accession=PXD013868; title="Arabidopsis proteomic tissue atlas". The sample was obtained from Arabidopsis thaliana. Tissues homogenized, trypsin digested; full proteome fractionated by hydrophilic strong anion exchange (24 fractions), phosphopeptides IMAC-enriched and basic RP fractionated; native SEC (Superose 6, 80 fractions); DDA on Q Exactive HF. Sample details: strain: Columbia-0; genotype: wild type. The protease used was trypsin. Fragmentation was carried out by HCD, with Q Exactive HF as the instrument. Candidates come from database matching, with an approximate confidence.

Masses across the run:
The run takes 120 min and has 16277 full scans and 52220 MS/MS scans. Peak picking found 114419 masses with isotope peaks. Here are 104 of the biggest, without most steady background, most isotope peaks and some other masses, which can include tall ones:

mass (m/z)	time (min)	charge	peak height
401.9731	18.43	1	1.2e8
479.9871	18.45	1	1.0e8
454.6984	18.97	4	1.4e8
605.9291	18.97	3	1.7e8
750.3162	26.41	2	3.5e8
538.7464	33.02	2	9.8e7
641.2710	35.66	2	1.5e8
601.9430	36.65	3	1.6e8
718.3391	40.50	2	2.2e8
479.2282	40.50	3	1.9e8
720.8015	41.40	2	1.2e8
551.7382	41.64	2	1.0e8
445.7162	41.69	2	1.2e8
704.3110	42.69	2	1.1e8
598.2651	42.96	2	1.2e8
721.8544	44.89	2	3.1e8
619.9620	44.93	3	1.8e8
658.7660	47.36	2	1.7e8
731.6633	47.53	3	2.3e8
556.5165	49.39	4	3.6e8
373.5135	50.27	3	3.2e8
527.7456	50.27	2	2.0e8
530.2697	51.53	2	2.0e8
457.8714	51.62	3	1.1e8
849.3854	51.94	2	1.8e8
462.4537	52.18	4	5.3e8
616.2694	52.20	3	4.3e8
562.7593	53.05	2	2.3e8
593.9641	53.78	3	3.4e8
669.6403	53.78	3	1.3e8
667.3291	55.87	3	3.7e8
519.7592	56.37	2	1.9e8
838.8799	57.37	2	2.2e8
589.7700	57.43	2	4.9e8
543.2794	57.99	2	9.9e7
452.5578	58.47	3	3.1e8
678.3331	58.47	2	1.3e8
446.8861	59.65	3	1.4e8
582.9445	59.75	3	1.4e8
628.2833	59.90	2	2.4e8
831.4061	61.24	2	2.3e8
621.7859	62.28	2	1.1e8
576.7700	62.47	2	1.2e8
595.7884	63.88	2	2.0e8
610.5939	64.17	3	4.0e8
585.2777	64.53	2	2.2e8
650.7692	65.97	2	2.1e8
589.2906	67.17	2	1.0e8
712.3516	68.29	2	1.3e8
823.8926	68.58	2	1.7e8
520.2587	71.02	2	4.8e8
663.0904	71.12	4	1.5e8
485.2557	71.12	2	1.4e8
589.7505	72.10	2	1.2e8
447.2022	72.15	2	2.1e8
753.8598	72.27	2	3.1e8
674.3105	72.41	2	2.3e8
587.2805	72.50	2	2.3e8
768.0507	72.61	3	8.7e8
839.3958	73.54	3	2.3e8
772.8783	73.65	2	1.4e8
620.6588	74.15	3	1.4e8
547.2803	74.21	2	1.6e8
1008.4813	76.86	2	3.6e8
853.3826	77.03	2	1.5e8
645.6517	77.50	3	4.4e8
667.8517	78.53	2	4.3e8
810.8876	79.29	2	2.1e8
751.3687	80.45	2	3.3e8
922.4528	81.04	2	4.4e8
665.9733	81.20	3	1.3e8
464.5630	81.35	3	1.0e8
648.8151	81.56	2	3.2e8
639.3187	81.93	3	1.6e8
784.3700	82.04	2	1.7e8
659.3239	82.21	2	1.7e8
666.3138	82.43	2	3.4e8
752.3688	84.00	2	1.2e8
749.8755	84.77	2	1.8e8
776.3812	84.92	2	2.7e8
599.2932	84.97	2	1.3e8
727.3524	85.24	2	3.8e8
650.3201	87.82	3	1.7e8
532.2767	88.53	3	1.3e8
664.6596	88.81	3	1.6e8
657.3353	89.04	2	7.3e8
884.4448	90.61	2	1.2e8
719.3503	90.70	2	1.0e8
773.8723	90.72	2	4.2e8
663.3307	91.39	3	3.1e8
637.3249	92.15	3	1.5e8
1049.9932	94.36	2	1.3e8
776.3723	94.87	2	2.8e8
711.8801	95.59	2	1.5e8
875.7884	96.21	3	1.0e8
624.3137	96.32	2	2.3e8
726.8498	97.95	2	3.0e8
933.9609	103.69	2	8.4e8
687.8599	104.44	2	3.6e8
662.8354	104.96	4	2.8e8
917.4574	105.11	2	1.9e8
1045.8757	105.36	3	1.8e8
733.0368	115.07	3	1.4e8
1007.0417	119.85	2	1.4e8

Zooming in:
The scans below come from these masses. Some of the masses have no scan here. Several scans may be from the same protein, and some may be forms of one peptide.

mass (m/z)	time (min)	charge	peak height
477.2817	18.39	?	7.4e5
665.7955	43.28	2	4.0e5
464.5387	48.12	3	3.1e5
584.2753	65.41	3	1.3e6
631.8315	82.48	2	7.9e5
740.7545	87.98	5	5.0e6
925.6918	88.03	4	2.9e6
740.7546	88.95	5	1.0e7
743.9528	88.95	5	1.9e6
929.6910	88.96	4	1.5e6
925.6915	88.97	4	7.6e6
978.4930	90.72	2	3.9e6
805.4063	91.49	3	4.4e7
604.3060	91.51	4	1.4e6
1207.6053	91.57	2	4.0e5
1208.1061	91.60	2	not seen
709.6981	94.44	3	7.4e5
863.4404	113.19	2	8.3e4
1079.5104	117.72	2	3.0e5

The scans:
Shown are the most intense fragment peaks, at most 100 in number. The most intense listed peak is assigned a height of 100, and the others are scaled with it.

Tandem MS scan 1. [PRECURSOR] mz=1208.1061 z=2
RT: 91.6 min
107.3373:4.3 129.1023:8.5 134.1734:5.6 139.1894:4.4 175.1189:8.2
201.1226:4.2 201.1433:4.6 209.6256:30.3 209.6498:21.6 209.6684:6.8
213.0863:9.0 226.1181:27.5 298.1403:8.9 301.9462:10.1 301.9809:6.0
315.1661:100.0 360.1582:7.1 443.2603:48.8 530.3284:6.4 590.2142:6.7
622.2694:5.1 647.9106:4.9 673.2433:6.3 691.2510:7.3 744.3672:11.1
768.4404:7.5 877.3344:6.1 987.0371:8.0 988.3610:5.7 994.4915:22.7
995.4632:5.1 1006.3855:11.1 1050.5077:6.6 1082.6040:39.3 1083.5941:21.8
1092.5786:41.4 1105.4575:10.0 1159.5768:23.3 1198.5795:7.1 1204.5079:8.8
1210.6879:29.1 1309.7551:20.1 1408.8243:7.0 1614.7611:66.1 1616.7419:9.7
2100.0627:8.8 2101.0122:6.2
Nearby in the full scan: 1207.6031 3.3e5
Peaks accounted for:
315.1661	y3 +PQA
443.2603	y4 +K
744.3672	y6 +WD
1082.6040	y9 +PLK
1210.6879	y10 +K
1309.7551	y11 +V
1408.8243	y12 +V
1092.5786	y18 2+
590.2142	b5
691.2510	b6 +T
877.3344	b7 +W
1006.3855	b8 +E
1105.4575	b9 +V
1204.5079	b10 +V
2100.0627	b17
1050.5077	b17 2+
298.1403	y3-NH3
1083.5941	y18-H2O 2+
673.2433	b6-H2O
988.3610	b8-H2O
1198.5795	precursor-H2O 2+
213.0863	int. DP
226.1181	int. PQ
768.4404	int. PLKWDK
Proposed sequence: DDPDFTWEVVKPLKWDKPQA as its M+1 isotope
Probability: 99%

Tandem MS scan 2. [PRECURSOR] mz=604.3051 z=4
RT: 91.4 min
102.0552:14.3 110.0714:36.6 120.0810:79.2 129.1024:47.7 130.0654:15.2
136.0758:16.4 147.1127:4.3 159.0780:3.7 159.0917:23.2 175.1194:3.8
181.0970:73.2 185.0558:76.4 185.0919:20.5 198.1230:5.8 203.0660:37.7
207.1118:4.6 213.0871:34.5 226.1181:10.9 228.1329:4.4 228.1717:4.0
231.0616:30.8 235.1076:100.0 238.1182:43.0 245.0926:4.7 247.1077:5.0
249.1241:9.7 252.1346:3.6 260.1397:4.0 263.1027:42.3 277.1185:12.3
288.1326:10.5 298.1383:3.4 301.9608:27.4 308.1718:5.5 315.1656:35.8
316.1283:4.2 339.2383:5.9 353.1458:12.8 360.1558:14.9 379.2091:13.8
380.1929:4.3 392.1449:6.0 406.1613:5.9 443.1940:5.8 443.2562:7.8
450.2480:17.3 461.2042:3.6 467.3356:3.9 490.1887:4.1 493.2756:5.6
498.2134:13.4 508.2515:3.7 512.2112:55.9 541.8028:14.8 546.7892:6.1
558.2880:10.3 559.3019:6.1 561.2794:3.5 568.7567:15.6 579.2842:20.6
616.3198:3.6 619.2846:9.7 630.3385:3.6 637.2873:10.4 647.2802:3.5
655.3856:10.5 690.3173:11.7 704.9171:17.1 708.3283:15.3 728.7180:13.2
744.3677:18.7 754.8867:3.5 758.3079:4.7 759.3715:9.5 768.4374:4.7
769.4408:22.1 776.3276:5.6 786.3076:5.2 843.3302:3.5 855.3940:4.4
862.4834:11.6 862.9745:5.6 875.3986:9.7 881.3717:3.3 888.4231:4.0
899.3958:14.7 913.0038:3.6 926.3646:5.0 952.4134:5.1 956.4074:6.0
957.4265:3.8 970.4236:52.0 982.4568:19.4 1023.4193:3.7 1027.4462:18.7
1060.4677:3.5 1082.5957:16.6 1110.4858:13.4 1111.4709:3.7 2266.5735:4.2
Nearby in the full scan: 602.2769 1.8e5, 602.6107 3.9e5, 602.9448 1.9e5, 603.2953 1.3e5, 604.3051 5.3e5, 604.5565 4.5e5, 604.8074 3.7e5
Peaks accounted for:
315.1656	y3 +PQA
443.2562	y4 +K
558.2880	y5 +D
744.3677	y6 +W
493.2756	y8 2+ +LK
1082.5957	y9 +P
541.8028	y9 2+
655.3856	y11 2+ +VK
704.9171	y12 2+ +V
769.4408	y13 2+ +E
862.4834	y14 2+ +W
913.0038	y15 2+ +T
728.7180	y18 3+ +PDF
546.7892	y18 4+
231.0616	b2 +DD
298.1383	y3-NH3
203.0660	a2
339.2383	int. KPL
360.1558	int. PDF
461.2042	int. PDFT
467.3356	int. KPLK
647.2802	int. PDFTW
768.4374	int. PLKWDK
776.3276	int. PDFTWE
102.0552	Imm-E
120.0810	Imm-F
159.0917	Imm-W
Proposed sequence: DDPDFTWEVVKPLKWDKPQA
Probability: 99%

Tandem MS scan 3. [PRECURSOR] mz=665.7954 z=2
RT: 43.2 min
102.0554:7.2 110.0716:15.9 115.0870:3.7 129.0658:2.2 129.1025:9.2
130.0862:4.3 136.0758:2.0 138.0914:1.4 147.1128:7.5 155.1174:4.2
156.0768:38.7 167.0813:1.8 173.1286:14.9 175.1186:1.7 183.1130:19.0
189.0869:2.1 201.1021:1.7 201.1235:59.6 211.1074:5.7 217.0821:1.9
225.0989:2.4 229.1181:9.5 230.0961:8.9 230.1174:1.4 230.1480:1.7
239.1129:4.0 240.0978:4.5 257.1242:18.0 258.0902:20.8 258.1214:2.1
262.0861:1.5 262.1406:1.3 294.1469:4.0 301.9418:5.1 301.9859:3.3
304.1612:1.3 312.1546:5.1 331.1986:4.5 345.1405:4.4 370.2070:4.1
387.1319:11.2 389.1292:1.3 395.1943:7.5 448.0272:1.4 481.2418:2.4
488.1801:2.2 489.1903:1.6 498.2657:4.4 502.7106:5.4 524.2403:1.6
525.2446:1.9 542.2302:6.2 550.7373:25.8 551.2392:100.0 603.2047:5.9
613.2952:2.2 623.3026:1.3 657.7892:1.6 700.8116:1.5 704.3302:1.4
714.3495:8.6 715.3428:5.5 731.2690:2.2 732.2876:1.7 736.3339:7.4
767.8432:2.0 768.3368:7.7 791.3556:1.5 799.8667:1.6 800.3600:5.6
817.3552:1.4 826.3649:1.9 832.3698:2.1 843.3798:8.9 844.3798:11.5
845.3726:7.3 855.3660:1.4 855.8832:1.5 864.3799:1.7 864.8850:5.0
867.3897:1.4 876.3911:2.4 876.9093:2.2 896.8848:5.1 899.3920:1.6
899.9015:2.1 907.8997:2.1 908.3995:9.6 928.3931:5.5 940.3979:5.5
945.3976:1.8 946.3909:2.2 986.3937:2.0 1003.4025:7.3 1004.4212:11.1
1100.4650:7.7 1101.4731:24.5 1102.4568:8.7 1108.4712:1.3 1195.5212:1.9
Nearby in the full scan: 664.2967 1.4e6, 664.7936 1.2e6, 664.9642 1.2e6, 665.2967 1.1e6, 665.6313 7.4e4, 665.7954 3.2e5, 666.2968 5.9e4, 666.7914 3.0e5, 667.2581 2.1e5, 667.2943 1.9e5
Peaks accounted for: -
Proposed sequence: no reliable match

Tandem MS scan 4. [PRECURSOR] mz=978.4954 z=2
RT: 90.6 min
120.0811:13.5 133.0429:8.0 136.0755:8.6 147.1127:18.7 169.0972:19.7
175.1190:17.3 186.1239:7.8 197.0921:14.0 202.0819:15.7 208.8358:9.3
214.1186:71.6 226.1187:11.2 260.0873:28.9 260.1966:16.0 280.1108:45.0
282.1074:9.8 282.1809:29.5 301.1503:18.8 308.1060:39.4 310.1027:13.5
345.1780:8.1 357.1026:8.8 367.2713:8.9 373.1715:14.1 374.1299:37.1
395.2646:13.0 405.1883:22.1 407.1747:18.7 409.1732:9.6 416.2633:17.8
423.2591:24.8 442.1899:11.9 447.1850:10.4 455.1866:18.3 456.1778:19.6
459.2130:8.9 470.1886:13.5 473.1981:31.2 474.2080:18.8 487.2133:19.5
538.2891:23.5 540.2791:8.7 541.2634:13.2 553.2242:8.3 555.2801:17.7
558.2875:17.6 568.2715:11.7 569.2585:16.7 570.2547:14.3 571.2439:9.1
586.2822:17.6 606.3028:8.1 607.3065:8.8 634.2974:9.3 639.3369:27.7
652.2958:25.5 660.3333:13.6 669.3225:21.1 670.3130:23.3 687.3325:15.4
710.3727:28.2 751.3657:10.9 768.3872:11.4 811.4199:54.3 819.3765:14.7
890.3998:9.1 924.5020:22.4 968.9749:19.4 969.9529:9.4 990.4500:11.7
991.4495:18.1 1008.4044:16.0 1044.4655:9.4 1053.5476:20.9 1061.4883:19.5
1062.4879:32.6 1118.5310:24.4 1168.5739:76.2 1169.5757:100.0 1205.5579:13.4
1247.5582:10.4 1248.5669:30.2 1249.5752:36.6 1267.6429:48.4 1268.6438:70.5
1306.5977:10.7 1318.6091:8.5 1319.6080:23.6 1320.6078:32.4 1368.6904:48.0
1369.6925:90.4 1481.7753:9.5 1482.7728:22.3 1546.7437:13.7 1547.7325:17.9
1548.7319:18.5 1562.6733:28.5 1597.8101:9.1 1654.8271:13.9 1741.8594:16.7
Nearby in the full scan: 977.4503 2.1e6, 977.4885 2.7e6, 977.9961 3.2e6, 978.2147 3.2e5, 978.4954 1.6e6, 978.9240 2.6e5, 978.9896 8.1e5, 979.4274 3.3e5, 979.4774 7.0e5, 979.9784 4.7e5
Peaks accounted for:
147.1127	y1 +K
260.1966	y2 +L
423.2591	y3 +Y
538.2891	y4 +D
639.3369	y5 +T
710.3727	y6 +A
811.4199	y7 +T
924.5020	y8 +I
1053.5476	y9 +E
1168.5739	y10 +D
1267.6429	y11 +V
1368.6904	y12 +T
1481.7753	y13 +L
214.1186	b2 +VN
301.1503	b3 +S
473.1981	b5 +GD
586.2822	b6 +L
687.3325	b7 +T
197.0921	b2-NH3
455.1866	b5-H2O
456.1778	b5-NH3
568.2715	b6-H2O
569.2585	b6-NH3
669.3225	b7-H2O
768.3872	b8-H2O
186.1239	a2
558.2875	a6
968.9749	precursor-NH3 2+
260.0873	int. SGD
373.1715	int. SGDL
374.1299	int. NSGD
136.0755	Imm-Y
1169.5757	y10 13C
1268.6438	y11 13C
1369.6925	y12 13C
1482.7728	y13 13C
Proposed sequence: VNSGDLTVDEITATDYLK as its M+2 isotope
Probability: 99%

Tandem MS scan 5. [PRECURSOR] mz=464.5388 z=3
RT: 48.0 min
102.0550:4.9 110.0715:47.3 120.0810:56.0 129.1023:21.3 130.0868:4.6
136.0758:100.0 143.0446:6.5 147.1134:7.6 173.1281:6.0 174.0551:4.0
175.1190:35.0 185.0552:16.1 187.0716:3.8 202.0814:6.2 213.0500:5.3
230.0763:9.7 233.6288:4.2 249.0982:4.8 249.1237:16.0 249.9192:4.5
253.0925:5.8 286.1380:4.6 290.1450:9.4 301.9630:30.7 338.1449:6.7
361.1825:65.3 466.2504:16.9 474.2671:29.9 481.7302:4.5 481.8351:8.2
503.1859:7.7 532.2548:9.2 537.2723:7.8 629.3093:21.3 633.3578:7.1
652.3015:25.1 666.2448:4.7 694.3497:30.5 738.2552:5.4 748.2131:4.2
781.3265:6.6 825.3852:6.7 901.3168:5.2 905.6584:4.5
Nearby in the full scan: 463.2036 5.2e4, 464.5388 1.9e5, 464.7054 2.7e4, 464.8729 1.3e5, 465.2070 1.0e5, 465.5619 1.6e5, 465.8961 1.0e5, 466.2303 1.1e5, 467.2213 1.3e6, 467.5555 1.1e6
Peaks accounted for:
175.1190	y1 +R
290.1450	y2 +D
361.1825	y3 +A
474.2671	y4 +L
694.3497	y6 +GY
825.3852	y7 +M
481.7302	y8 2+ +H
230.0763	b2 +DN
213.0500	b2-NH3
738.2552	b7-NH3
901.3168	b8-NH3
202.0814	a2
187.0716	int. AD
338.1449	int. AEH
102.0550	Imm-E
110.0715	Imm-H
136.0758	Imm-Y
Proposed sequence: DNAEHMGYLADR
Probability: 99%

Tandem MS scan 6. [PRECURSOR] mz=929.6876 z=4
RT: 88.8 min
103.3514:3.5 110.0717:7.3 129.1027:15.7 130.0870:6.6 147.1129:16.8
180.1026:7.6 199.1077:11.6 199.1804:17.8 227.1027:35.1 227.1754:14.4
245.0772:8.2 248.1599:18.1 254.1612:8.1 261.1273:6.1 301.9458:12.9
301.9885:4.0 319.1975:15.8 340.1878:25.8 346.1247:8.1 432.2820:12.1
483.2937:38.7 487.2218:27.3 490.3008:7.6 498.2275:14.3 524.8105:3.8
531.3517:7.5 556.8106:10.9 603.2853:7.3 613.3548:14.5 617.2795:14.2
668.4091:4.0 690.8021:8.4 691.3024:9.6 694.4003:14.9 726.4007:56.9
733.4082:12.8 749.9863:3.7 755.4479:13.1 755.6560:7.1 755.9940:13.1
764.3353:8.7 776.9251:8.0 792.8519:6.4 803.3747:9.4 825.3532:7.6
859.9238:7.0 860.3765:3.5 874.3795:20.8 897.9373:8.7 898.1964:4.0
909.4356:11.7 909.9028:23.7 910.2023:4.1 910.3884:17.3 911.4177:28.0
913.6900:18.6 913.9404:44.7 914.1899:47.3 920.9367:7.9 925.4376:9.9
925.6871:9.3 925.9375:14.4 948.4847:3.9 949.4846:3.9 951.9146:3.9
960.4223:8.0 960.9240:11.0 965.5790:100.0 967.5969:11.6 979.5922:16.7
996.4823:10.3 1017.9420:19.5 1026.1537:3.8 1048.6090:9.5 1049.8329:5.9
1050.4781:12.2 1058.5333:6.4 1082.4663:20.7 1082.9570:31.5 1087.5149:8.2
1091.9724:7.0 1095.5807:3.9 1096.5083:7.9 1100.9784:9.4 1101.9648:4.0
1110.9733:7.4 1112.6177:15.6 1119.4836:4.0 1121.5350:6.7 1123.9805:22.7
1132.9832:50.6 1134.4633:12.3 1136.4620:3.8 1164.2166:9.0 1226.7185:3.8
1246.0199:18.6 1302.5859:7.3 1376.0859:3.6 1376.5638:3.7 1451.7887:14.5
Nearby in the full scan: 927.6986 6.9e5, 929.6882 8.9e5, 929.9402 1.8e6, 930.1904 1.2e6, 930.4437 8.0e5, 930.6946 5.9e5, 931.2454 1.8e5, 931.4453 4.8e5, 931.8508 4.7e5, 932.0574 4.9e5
Peaks accounted for:
147.1129	y1 +K
248.1599	y2 +T
319.1975	y3 +A
432.2820	y4 +L
531.3517	y5 +V
668.4091	y6 +H
755.4479	y7 +S
965.5790	y9 +PL
483.2937	y9 2+
1112.6177	y10 +M(+15.99)
556.8106	y10 2+
613.3548	y11 2+ +L
1451.7887	y13 +PE
726.4007	y13 2+
776.9251	y14 2+ +T
949.4846	y17 2+ +TDE
254.1612	b2 +RP
498.2275	b4 +ED
911.4177	b9
1096.5083	b11 +QG
617.2795	b12 2+ +H
690.8021	b13 2+ +M(+15.99)
764.3353	b14 2+ +F
792.8519	b15 2+ +G
874.3795	b16 2+ +Y
909.9028	b17 2+ +A
960.4223	b18 2+ +T
1017.9420	b19 2+ +D
1082.4663	b20 2+ +E
1132.9832	b21 2+ +T
755.6560	b21 3+
1246.0199	b23 2+ +PE
1302.5859	b24 2+ +L
1376.0859	b25 2+ +M(+15.99)
129.1027	y1-H2O
130.0870	y1-NH3
1048.6090	y10-CH4SO
1095.5807	y10-NH3
524.8105	y10-CH4SO 2+
694.4003	y13-CH4SO 2+
951.9146	b18-NH3 2+
1123.9805	b21-H2O 2+
913.6900	precursor-CH4SO 4+
925.4376	precursor-NH3 4+
199.1077	int. TP
227.1027	int. PE
245.0772	int. ED
261.1273	int. LM(+15.99)
340.1878	int. PEL
346.1247	int. TDE
487.2218	int. PELM(+15.99)
110.0717	Imm-H
691.3024	b13 2+ 13C
755.9940	b21 3+ 13C
913.9404	precursor-CH4SO 4+ 13C
914.1899	precursor-CH4SO 4+ 13C2
925.6871	precursor-NH3 4+ 13C
925.9375	precursor-NH3 4+ 13C2
960.9240	b18 2+ 13C
Proposed sequence: RPEDIGAGDQGHM(+15.99)FGYATDETPELM(+15.99)PLSHVLATK
Probability: 99%

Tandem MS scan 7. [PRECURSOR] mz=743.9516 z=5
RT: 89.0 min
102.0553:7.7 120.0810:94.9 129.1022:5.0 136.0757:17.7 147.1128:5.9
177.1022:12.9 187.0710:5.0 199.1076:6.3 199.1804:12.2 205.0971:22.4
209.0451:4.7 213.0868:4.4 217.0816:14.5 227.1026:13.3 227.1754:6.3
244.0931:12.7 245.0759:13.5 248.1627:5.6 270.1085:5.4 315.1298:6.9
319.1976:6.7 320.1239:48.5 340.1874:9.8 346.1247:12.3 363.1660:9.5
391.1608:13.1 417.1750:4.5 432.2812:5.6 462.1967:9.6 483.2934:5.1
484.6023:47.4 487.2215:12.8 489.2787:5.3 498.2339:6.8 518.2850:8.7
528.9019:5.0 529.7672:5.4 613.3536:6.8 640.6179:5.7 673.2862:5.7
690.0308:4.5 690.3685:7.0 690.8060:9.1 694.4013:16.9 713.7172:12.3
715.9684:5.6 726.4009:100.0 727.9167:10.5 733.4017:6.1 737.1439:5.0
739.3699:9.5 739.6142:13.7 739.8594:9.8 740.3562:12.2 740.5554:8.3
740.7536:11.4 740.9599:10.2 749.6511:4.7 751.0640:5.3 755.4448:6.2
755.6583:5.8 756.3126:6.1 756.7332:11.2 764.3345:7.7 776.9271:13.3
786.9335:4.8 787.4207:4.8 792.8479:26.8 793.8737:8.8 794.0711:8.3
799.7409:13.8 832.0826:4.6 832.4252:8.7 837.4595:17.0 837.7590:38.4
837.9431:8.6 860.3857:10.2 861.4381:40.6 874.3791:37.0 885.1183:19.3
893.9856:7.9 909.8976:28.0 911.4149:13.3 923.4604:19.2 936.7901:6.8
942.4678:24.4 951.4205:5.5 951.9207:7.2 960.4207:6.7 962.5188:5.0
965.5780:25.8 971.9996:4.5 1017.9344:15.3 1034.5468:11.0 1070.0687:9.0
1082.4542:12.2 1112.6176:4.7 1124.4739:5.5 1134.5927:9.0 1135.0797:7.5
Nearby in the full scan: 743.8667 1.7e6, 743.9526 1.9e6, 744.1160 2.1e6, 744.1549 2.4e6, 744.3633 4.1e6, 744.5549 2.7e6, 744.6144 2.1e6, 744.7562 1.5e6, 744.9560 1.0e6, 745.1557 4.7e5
Same neutral mass as scan 6, at another charge and at about the same time. Shared peaks include scan 6's y4, y7, y9, y9 2+, y10, y11 2+, y13 2+ and y14 2+.
Peaks accounted for:
147.1128	y1 +K
248.1627	y2 +T
319.1976	y3 +A
432.2812	y4 +L
755.4448	y7 +SHV
965.5780	y9 +PL
483.2934	y9 2+
1112.6176	y10 +M(+15.99)
613.3536	y11 2+ +L
726.4009	y13 2+ +PE
484.6023	y13 3+
776.9271	y14 2+ +T
518.2850	y14 3+
498.2339	b4
739.3699	b7 +IGA
911.4149	b9 +GD
690.8060	b13 2+
764.3345	b14 2+ +F
792.8479	b15 2+ +G
528.9019	b15 3+
874.3791	b16 2+ +Y
909.8976	b17 2+ +A
960.4207	b18 2+ +T
640.6179	b18 3+
1017.9344	b19 2+ +D
1082.4542	b20 2+ +E
755.6583	b21 3+ +T
129.1022	y1-H2O
694.4013	y13-CH4SO 2+
951.4205	b18-H2O 2+
1124.4739	b21-NH3 2+
740.3562	precursor-H2O 5+
740.5554	precursor-NH3 5+
177.1022	int. FG-CO
199.1076	int. TP
205.0971	int. FG
217.0816	int. TD
227.1026	int. PE
244.0931	int. DQ
245.0759	int. ED
340.1874	int. PEL
346.1247	int. TDE
487.2215	int. PELM(+15.99)
102.0553	Imm-E
120.0810	Imm-F
136.0757	Imm-Y
740.7536	precursor-NH3 5+ 13C
740.9599	precursor-NH3 5+ 13C2
951.9207	b18-H2O 2+ 13C
Proposed sequence: RPEDIGAGDQGHM(+15.99)FGYATDETPELM(+15.99)PLSHVLATK
Probability: 99%

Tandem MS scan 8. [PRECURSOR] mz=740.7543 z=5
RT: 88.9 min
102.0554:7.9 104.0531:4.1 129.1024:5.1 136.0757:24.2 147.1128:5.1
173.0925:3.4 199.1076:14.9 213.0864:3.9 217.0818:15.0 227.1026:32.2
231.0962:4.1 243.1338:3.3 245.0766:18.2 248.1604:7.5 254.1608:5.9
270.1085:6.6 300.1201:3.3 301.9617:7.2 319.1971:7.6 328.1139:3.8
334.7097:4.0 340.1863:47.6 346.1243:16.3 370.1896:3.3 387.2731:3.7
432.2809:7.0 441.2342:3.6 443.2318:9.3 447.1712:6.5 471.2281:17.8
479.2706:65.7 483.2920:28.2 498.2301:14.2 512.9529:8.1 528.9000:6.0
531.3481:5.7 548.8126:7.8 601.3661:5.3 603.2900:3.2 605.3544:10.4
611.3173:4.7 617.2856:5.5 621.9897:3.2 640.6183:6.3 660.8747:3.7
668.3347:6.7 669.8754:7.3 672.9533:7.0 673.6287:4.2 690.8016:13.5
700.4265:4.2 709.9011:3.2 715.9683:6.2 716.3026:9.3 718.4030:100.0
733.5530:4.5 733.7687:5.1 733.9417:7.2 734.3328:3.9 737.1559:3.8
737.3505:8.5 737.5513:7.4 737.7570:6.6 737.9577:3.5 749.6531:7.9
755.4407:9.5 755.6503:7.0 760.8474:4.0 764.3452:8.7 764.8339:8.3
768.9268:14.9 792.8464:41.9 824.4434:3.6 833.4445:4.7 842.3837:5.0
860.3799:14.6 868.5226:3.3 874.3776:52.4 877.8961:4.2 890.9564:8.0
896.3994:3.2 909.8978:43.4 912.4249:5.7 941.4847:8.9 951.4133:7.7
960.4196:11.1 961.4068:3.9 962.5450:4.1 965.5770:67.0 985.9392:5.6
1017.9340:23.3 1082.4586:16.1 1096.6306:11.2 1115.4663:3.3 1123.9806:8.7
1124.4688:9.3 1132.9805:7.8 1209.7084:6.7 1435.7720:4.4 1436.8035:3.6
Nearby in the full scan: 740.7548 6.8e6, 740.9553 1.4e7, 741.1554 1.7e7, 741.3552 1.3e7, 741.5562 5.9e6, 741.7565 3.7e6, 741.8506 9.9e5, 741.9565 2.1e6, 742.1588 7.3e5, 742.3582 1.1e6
Compared with scan 6, the neutral mass is about 15.99 Da lighter. Shared peaks include scan 6's y1, y2, y3, y4, y5, y7, y9 and y9 2+. Shifted by that mass, divided by the ion's charge: that scan's y10 2+ to 548.8126, y11 2+ to 605.3544, y13 2+ to 718.4030, y14 2+ to 768.9268, y17 2+ to 941.4847.
Peaks accounted for:
147.1128	y1 +K
248.1604	y2 +T
319.1971	y3 +A
432.2809	y4 +L
531.3481	y5 +V
334.7097	y6 2+ +H
755.4407	y7 +S
868.5226	y8 +L
965.5770	y9 +P
483.2920	y9 2+
548.8126	y10 2+ +M
1209.7084	y11 +L
605.3544	y11 2+
669.8754	y12 2+ +E
718.4030	y13 2+ +P
479.2706	y13 3+
768.9268	y14 2+ +T
512.9529	y14 3+
833.4445	y15 2+ +E
890.9564	y16 2+ +D
941.4847	y17 2+ +T
254.1608	b2 +RP
498.2301	b4 +ED
611.3173	b5 +I
668.3347	b6 +G
370.1896	b7 2+ +A
617.2856	b12 2+
690.8016	b13 2+ +M(+15.99)
792.8464	b15 2+ +FG
528.9000	b15 3+
874.3776	b16 2+ +Y
909.8978	b17 2+ +A
960.4196	b18 2+ +T
640.6183	b18 3+
1017.9340	b19 2+ +D
1082.4586	b20 2+ +E
1132.9805	b21 2+ +T
755.6503	b21 3+
129.1024	y1-H2O
660.8747	y12-H2O 2+
824.4434	y15-H2O 2+
951.4133	b18-H2O 2+
1123.9806	b21-H2O 2+
1124.4688	b21-NH3 2+
737.1559	precursor-H2O 5+
737.3505	precursor-NH3 5+
173.0925	int. AT
199.1076	int. TP
213.0864	int. ET-H2O
217.0818	int. TD
227.1026	int. PE
231.0962	int. ET
243.1338	int. EL
245.0766	int. ED
328.1139	int. TDE-H2O
340.1863	int. PEL
346.1243	int. TDE
441.2342	int. TPEL
447.1712	int. TDET
471.2281	int. PELM
102.0554	Imm-E
104.0531	Imm-M
136.0757	Imm-Y
737.5513	precursor-NH3 5+ 13C
737.7570	precursor-NH3 5+ 13C2
737.9577	precursor-NH3 5+ 13C3
Proposed sequence: RPEDIGAGDQGHM(+15.99)FGYATDETPELMPLSHVLATK
Probability: 98%

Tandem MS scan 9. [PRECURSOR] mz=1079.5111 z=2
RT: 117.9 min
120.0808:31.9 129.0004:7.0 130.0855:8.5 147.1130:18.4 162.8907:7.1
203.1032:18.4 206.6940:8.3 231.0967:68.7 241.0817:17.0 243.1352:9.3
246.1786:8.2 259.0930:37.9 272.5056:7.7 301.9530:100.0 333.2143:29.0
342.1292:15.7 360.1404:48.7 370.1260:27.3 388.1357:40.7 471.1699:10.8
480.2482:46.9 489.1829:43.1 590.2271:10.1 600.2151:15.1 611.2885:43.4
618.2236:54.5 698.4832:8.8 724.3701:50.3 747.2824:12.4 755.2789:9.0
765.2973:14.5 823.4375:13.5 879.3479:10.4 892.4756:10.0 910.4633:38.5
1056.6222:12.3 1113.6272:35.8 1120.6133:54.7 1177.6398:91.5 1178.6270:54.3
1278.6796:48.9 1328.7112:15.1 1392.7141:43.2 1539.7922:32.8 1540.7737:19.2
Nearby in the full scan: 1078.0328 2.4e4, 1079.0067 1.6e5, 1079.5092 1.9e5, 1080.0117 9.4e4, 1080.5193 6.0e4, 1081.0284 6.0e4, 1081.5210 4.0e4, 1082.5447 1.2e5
Peaks accounted for: -
Proposed sequence: not identified

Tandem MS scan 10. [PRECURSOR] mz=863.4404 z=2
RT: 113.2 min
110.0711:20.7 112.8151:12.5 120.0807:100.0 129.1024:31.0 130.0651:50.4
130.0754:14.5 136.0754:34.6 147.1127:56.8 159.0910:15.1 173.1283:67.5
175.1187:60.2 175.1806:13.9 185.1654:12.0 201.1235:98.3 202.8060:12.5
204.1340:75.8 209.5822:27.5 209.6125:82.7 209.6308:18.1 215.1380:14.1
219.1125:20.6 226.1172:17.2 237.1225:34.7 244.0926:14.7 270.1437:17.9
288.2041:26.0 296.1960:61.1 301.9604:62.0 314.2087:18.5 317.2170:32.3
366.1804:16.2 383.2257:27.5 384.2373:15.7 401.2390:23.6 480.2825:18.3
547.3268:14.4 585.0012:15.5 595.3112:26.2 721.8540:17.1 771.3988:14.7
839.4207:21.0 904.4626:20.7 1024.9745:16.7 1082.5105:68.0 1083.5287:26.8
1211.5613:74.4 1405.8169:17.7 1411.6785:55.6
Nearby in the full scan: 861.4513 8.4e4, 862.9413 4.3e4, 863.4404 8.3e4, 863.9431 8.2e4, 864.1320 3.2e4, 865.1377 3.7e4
Peaks accounted for:
147.1127	y1 +K
204.1340	y2 +G
317.2170	y3 +L
480.2825	y4 +Y
595.3112	y5 +D
1082.5105	y9
1211.5613	y10 +E
1411.6785	y12 +SL
201.1235	b2 +LS
314.2087	b3 +L
401.2390	b4 +S
129.1024	y1-H2O
296.1960	b3-H2O
383.2257	b4-H2O
173.1283	a2
244.0926	int. EN
136.0754	Imm-Y
Proposed sequence: LSLSLENEMLDYLGK as its M+1 isotope
Probability: 99%

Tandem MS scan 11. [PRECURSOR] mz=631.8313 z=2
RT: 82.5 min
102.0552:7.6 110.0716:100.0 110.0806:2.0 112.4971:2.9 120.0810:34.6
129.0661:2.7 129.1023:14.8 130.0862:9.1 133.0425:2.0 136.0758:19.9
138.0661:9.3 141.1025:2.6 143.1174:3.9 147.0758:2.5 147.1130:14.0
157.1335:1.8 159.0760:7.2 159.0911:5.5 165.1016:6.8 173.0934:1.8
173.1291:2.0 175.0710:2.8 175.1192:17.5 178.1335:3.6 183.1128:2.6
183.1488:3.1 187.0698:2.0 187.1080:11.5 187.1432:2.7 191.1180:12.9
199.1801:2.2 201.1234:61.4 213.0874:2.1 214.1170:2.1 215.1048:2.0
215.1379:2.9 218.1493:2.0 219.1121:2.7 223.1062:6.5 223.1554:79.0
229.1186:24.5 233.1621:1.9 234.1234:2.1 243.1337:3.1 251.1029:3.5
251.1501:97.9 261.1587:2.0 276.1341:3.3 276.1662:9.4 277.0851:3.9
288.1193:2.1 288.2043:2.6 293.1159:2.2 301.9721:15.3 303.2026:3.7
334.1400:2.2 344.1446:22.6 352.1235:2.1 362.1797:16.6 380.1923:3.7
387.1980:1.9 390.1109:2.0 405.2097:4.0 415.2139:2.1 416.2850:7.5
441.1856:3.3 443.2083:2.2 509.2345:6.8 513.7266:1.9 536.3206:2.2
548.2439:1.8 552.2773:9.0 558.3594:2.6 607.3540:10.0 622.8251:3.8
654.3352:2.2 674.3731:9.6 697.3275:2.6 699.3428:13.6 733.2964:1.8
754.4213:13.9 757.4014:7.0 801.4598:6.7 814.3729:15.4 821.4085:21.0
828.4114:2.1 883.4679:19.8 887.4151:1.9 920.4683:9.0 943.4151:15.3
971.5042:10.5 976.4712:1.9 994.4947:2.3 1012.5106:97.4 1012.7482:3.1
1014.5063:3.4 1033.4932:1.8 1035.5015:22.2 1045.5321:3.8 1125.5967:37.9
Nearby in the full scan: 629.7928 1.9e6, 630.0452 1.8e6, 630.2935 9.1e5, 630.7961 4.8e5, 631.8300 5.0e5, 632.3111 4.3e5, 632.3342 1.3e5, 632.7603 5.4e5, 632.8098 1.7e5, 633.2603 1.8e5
Peaks accounted for:
175.1192	y1 +R
288.2043	y2 +L
536.3206	y4 +TF
607.3540	y5 +A
754.4213	y6 +F
883.4679	y7 +E
1012.5106	y8 +E
1125.5967	y9 +L
251.1501	b2 +HL
380.1923	b3 +E
509.2345	b4 +E
994.4947	y8-H2O
362.1797	b3-H2O
223.1554	a2
622.8251	precursor-H2O 2+
173.0934	int. AT
191.1180	int. FA-CO
215.1379	int. LE-CO
219.1121	int. FA
243.1337	int. LE
261.1587	int. FL
102.0552	Imm-E
110.0716	Imm-H
120.0810	Imm-F
Proposed sequence: HLEEFATFLR
Probability: 99%
Probable second peptide in the scan: SSM(+15.99)EDFFETR/2 at m/z 632.76, with b2 175.0710, y2 276.1662, y3 405.2097, y4 552.2773, y5 699.3428, y6 814.3729, y7 943.4151

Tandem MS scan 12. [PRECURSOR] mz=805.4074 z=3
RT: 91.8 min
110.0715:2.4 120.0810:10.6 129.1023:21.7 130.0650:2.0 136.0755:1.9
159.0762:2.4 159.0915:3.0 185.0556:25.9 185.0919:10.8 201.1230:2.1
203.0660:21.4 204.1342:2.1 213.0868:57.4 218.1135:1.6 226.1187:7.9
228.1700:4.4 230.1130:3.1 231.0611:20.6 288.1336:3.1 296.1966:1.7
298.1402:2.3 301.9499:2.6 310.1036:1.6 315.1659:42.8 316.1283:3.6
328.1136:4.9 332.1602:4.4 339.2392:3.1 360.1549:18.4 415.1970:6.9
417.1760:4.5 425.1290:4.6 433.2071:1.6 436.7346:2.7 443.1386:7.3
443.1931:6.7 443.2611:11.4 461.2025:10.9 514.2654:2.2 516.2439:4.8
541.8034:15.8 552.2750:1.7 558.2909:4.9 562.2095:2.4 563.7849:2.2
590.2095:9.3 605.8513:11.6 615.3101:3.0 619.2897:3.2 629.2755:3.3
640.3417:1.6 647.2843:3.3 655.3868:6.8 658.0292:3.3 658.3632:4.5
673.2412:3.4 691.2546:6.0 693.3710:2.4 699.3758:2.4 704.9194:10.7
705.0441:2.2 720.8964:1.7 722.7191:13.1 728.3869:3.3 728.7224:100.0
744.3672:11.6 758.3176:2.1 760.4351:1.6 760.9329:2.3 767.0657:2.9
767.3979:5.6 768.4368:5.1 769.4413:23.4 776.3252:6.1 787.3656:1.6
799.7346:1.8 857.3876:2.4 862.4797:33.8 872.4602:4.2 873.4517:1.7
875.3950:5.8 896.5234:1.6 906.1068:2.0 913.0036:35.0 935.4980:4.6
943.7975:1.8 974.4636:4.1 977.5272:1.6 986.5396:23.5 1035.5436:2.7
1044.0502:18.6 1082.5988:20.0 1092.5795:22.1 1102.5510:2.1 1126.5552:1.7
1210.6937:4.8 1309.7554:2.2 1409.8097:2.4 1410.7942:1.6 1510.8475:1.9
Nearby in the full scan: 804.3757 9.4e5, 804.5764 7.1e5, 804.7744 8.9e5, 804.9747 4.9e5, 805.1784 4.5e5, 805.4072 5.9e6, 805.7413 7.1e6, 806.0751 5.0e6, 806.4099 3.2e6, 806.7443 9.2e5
Same neutral mass as scan 2, at another charge and at about the same time. Recurring here: scan 2's y9, y9 2+, y11 2+, y12 2+, y13 2+, y14 2+, y15 2+ and y18 3+.
Peaks accounted for:
218.1135	y2 +QA
315.1659	y3 +P
443.2611	y4 +K
558.2909	y5 +D
744.3672	y6 +W
872.4602	y7 +K
436.7346	y7 2+
1082.5988	y9 +PL
541.8034	y9 2+
1210.6937	y10 +K
605.8513	y10 2+
1309.7554	y11 +V
655.3868	y11 2+
704.9194	y12 2+ +V
769.4413	y13 2+ +E
862.4797	y14 2+ +W
913.0036	y15 2+ +T
986.5396	y16 2+ +F
1044.0502	y17 2+ +D
1092.5795	y18 2+ +P
728.7224	y18 3+
767.0657	y19 3+ +D
231.0611	b2 +DD
328.1136	b3 +P
443.1386	b4 +D
590.2095	b5 +F
691.2546	b6 +T
298.1402	y3-NH3
760.4351	y13-H2O 2+
760.9329	y13-NH3 2+
977.5272	y16-H2O 2+
1035.5436	y17-NH3 2+
310.1036	b3-H2O
425.1290	b4-H2O
673.2412	b6-H2O
203.0660	a2
799.7346	precursor-NH3 3+
185.0919	int. DP-CO
213.0868	int. DP
226.1187	int. PQ
228.1700	int. VK
288.1336	int. TW
316.1283	int. WE
339.2392	int. KPL
360.1549	int. PDF
415.1970	int. WEV
417.1760	int. TWE
461.2025	int. PDFT
514.2654	int. WEVV
516.2439	int. TWEV
640.3417	int. PLKWD
647.2843	int. PDFTW
768.4368	int. PLKWDK
776.3252	int. PDFTWE
120.0810	Imm-F
159.0915	Imm-W
767.3979	y19 3+ 13C
Proposed sequence: DDPDFTWEVVKPLKWDKPQA
Probability: 99%

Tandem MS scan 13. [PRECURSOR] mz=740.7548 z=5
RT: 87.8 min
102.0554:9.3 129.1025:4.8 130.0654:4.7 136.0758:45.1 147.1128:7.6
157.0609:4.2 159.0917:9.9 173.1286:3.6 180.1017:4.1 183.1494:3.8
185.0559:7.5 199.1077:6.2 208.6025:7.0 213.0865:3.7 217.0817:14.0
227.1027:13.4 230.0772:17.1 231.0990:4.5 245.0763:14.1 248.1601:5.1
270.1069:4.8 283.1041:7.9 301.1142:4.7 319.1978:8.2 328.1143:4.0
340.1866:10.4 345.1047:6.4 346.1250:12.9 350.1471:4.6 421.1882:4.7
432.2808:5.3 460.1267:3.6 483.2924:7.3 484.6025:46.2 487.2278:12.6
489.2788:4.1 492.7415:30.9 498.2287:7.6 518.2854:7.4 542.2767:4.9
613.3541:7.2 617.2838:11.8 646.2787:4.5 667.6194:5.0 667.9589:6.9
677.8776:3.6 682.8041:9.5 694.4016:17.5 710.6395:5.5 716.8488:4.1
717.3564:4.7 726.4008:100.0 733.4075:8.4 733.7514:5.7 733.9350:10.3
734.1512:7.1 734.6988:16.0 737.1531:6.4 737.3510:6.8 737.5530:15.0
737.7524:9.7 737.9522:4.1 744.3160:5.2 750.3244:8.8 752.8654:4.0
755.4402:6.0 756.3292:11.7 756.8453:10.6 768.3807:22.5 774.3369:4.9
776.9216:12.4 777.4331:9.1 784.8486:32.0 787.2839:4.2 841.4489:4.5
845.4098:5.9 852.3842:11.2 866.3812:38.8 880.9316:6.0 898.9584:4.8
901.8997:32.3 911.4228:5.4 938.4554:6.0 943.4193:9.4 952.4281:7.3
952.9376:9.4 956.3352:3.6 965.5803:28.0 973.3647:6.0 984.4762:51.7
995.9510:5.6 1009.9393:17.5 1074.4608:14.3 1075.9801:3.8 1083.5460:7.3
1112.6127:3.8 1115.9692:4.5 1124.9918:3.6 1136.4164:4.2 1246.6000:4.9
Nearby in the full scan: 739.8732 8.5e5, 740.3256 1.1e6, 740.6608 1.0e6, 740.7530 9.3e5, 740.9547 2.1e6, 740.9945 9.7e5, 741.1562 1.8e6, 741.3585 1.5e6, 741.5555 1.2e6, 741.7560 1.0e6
Same precursor as scan 8. A modification may sit on another residue here, which would move the fragments between the two sites. Shared peaks include scan 8's b12 2+, y1, y2, y3, y4, y7, y9 and y9 2+.
Peaks accounted for:
147.1128	y1 +K
248.1601	y2 +T
319.1978	y3 +A
432.2808	y4 +L
755.4402	y7 +SHV
965.5803	y9 +PL
483.2924	y9 2+
1112.6127	y10 +M(+15.99)
613.3541	y11 2+ +L
677.8776	y12 2+ +E
726.4008	y13 2+ +P
484.6025	y13 3+
776.9216	y14 2+ +T
518.2854	y14 3+
841.4489	y15 2+ +E
898.9584	y16 2+ +D
498.2287	b4
911.4228	b9
617.2838	b12 2+ +QGH
682.8041	b13 2+ +M
784.8486	b15 2+ +FG
866.3812	b16 2+ +Y
901.8997	b17 2+ +A
952.4281	b18 2+ +T
1009.9393	b19 2+ +D
1074.4608	b20 2+ +E
1124.9918	b21 2+ +T
750.3244	b21 3+
129.1025	y1-H2O
694.4016	y13-CH4SO 2+
943.4193	b18-H2O 2+
1115.9692	b21-H2O 2+
737.1531	precursor-H2O 5+
737.3510	precursor-NH3 5+
199.1077	int. TP
213.0865	int. ET-H2O
217.0817	int. TD
227.1027	int. PE
231.0990	int. ET
245.0763	int. ED
301.1142	int. GDQ
328.1143	int. TDE-H2O
340.1866	int. PEL
346.1250	int. TDE
102.0554	Imm-E
136.0758	Imm-Y
737.5530	precursor-NH3 5+ 13C
737.7524	precursor-NH3 5+ 13C2
737.9522	precursor-NH3 5+ 13C3
952.9376	b18 2+ 13C
Proposed sequence: RPEDIGAGDQGHMFGYATDETPELM(+15.99)PLSHVLATK
Probability: 98%

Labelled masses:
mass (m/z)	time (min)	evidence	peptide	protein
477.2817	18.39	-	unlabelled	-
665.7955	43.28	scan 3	unlabelled	-
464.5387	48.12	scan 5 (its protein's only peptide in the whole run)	DNAEHMGYLADR	SUS6 (rests on one peptide)
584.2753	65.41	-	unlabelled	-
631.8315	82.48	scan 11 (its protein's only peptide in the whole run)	HLEEFATFLR	ADT2 (rests on one peptide)
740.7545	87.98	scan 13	RPEDIGAGDQGHMFGYATDETPELM(+15.99)PLSHVLATK	SAM2
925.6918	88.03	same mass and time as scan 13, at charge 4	RPEDIGAGDQGHMFGYATDETPELM(+15.99)PLSHVLATK	SAM2
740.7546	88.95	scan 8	RPEDIGAGDQGHM(+15.99)FGYATDETPELMPLSHVLATK	SAM2
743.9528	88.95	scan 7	RPEDIGAGDQGHM(+15.99)FGYATDETPELM(+15.99)PLSHVLATK	SAM2
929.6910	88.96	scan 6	RPEDIGAGDQGHM(+15.99)FGYATDETPELM(+15.99)PLSHVLATK	SAM2
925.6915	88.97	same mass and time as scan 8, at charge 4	RPEDIGAGDQGHM(+15.99)FGYATDETPELMPLSHVLATK	SAM2
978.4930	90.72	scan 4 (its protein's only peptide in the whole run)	VNSGDLTVDEITATDYLK as its M+2 isotope	SUS6 (rests on one peptide)
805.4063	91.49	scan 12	DDPDFTWEVVKPLKWDKPQA	SAM2 (or a close relative)
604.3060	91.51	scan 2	DDPDFTWEVVKPLKWDKPQA	SAM2 (or a close relative)
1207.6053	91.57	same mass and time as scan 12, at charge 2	DDPDFTWEVVKPLKWDKPQA	SAM2 (or a close relative)
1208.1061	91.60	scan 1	DDPDFTWEVVKPLKWDKPQA as its M+1 isotope	SAM2 (or a close relative)
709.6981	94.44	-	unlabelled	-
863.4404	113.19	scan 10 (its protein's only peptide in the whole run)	LSLSLENEMLDYLGK as its M+1 isotope	Uncharacterized protein T31B5_60 (Q9LYV2) (rests on one peptide)
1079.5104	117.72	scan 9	unlabelled	-

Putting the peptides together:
- Scans 1, 2, 6, 7, 8, 12 and 13: 2 peptides of S-adenosylmethionine synthase 2 (SAM2, P17562). These scans cover residues 114-147 and 374-393 of its 393 residues. 1 of the peptides could also come from a close relative.
- Scans 4 and 5: 2 peptides of Sucrose synthase 6 (SUS6, Q9FX32). These scans cover residues 105-122 and 563-574 of its 942 residues.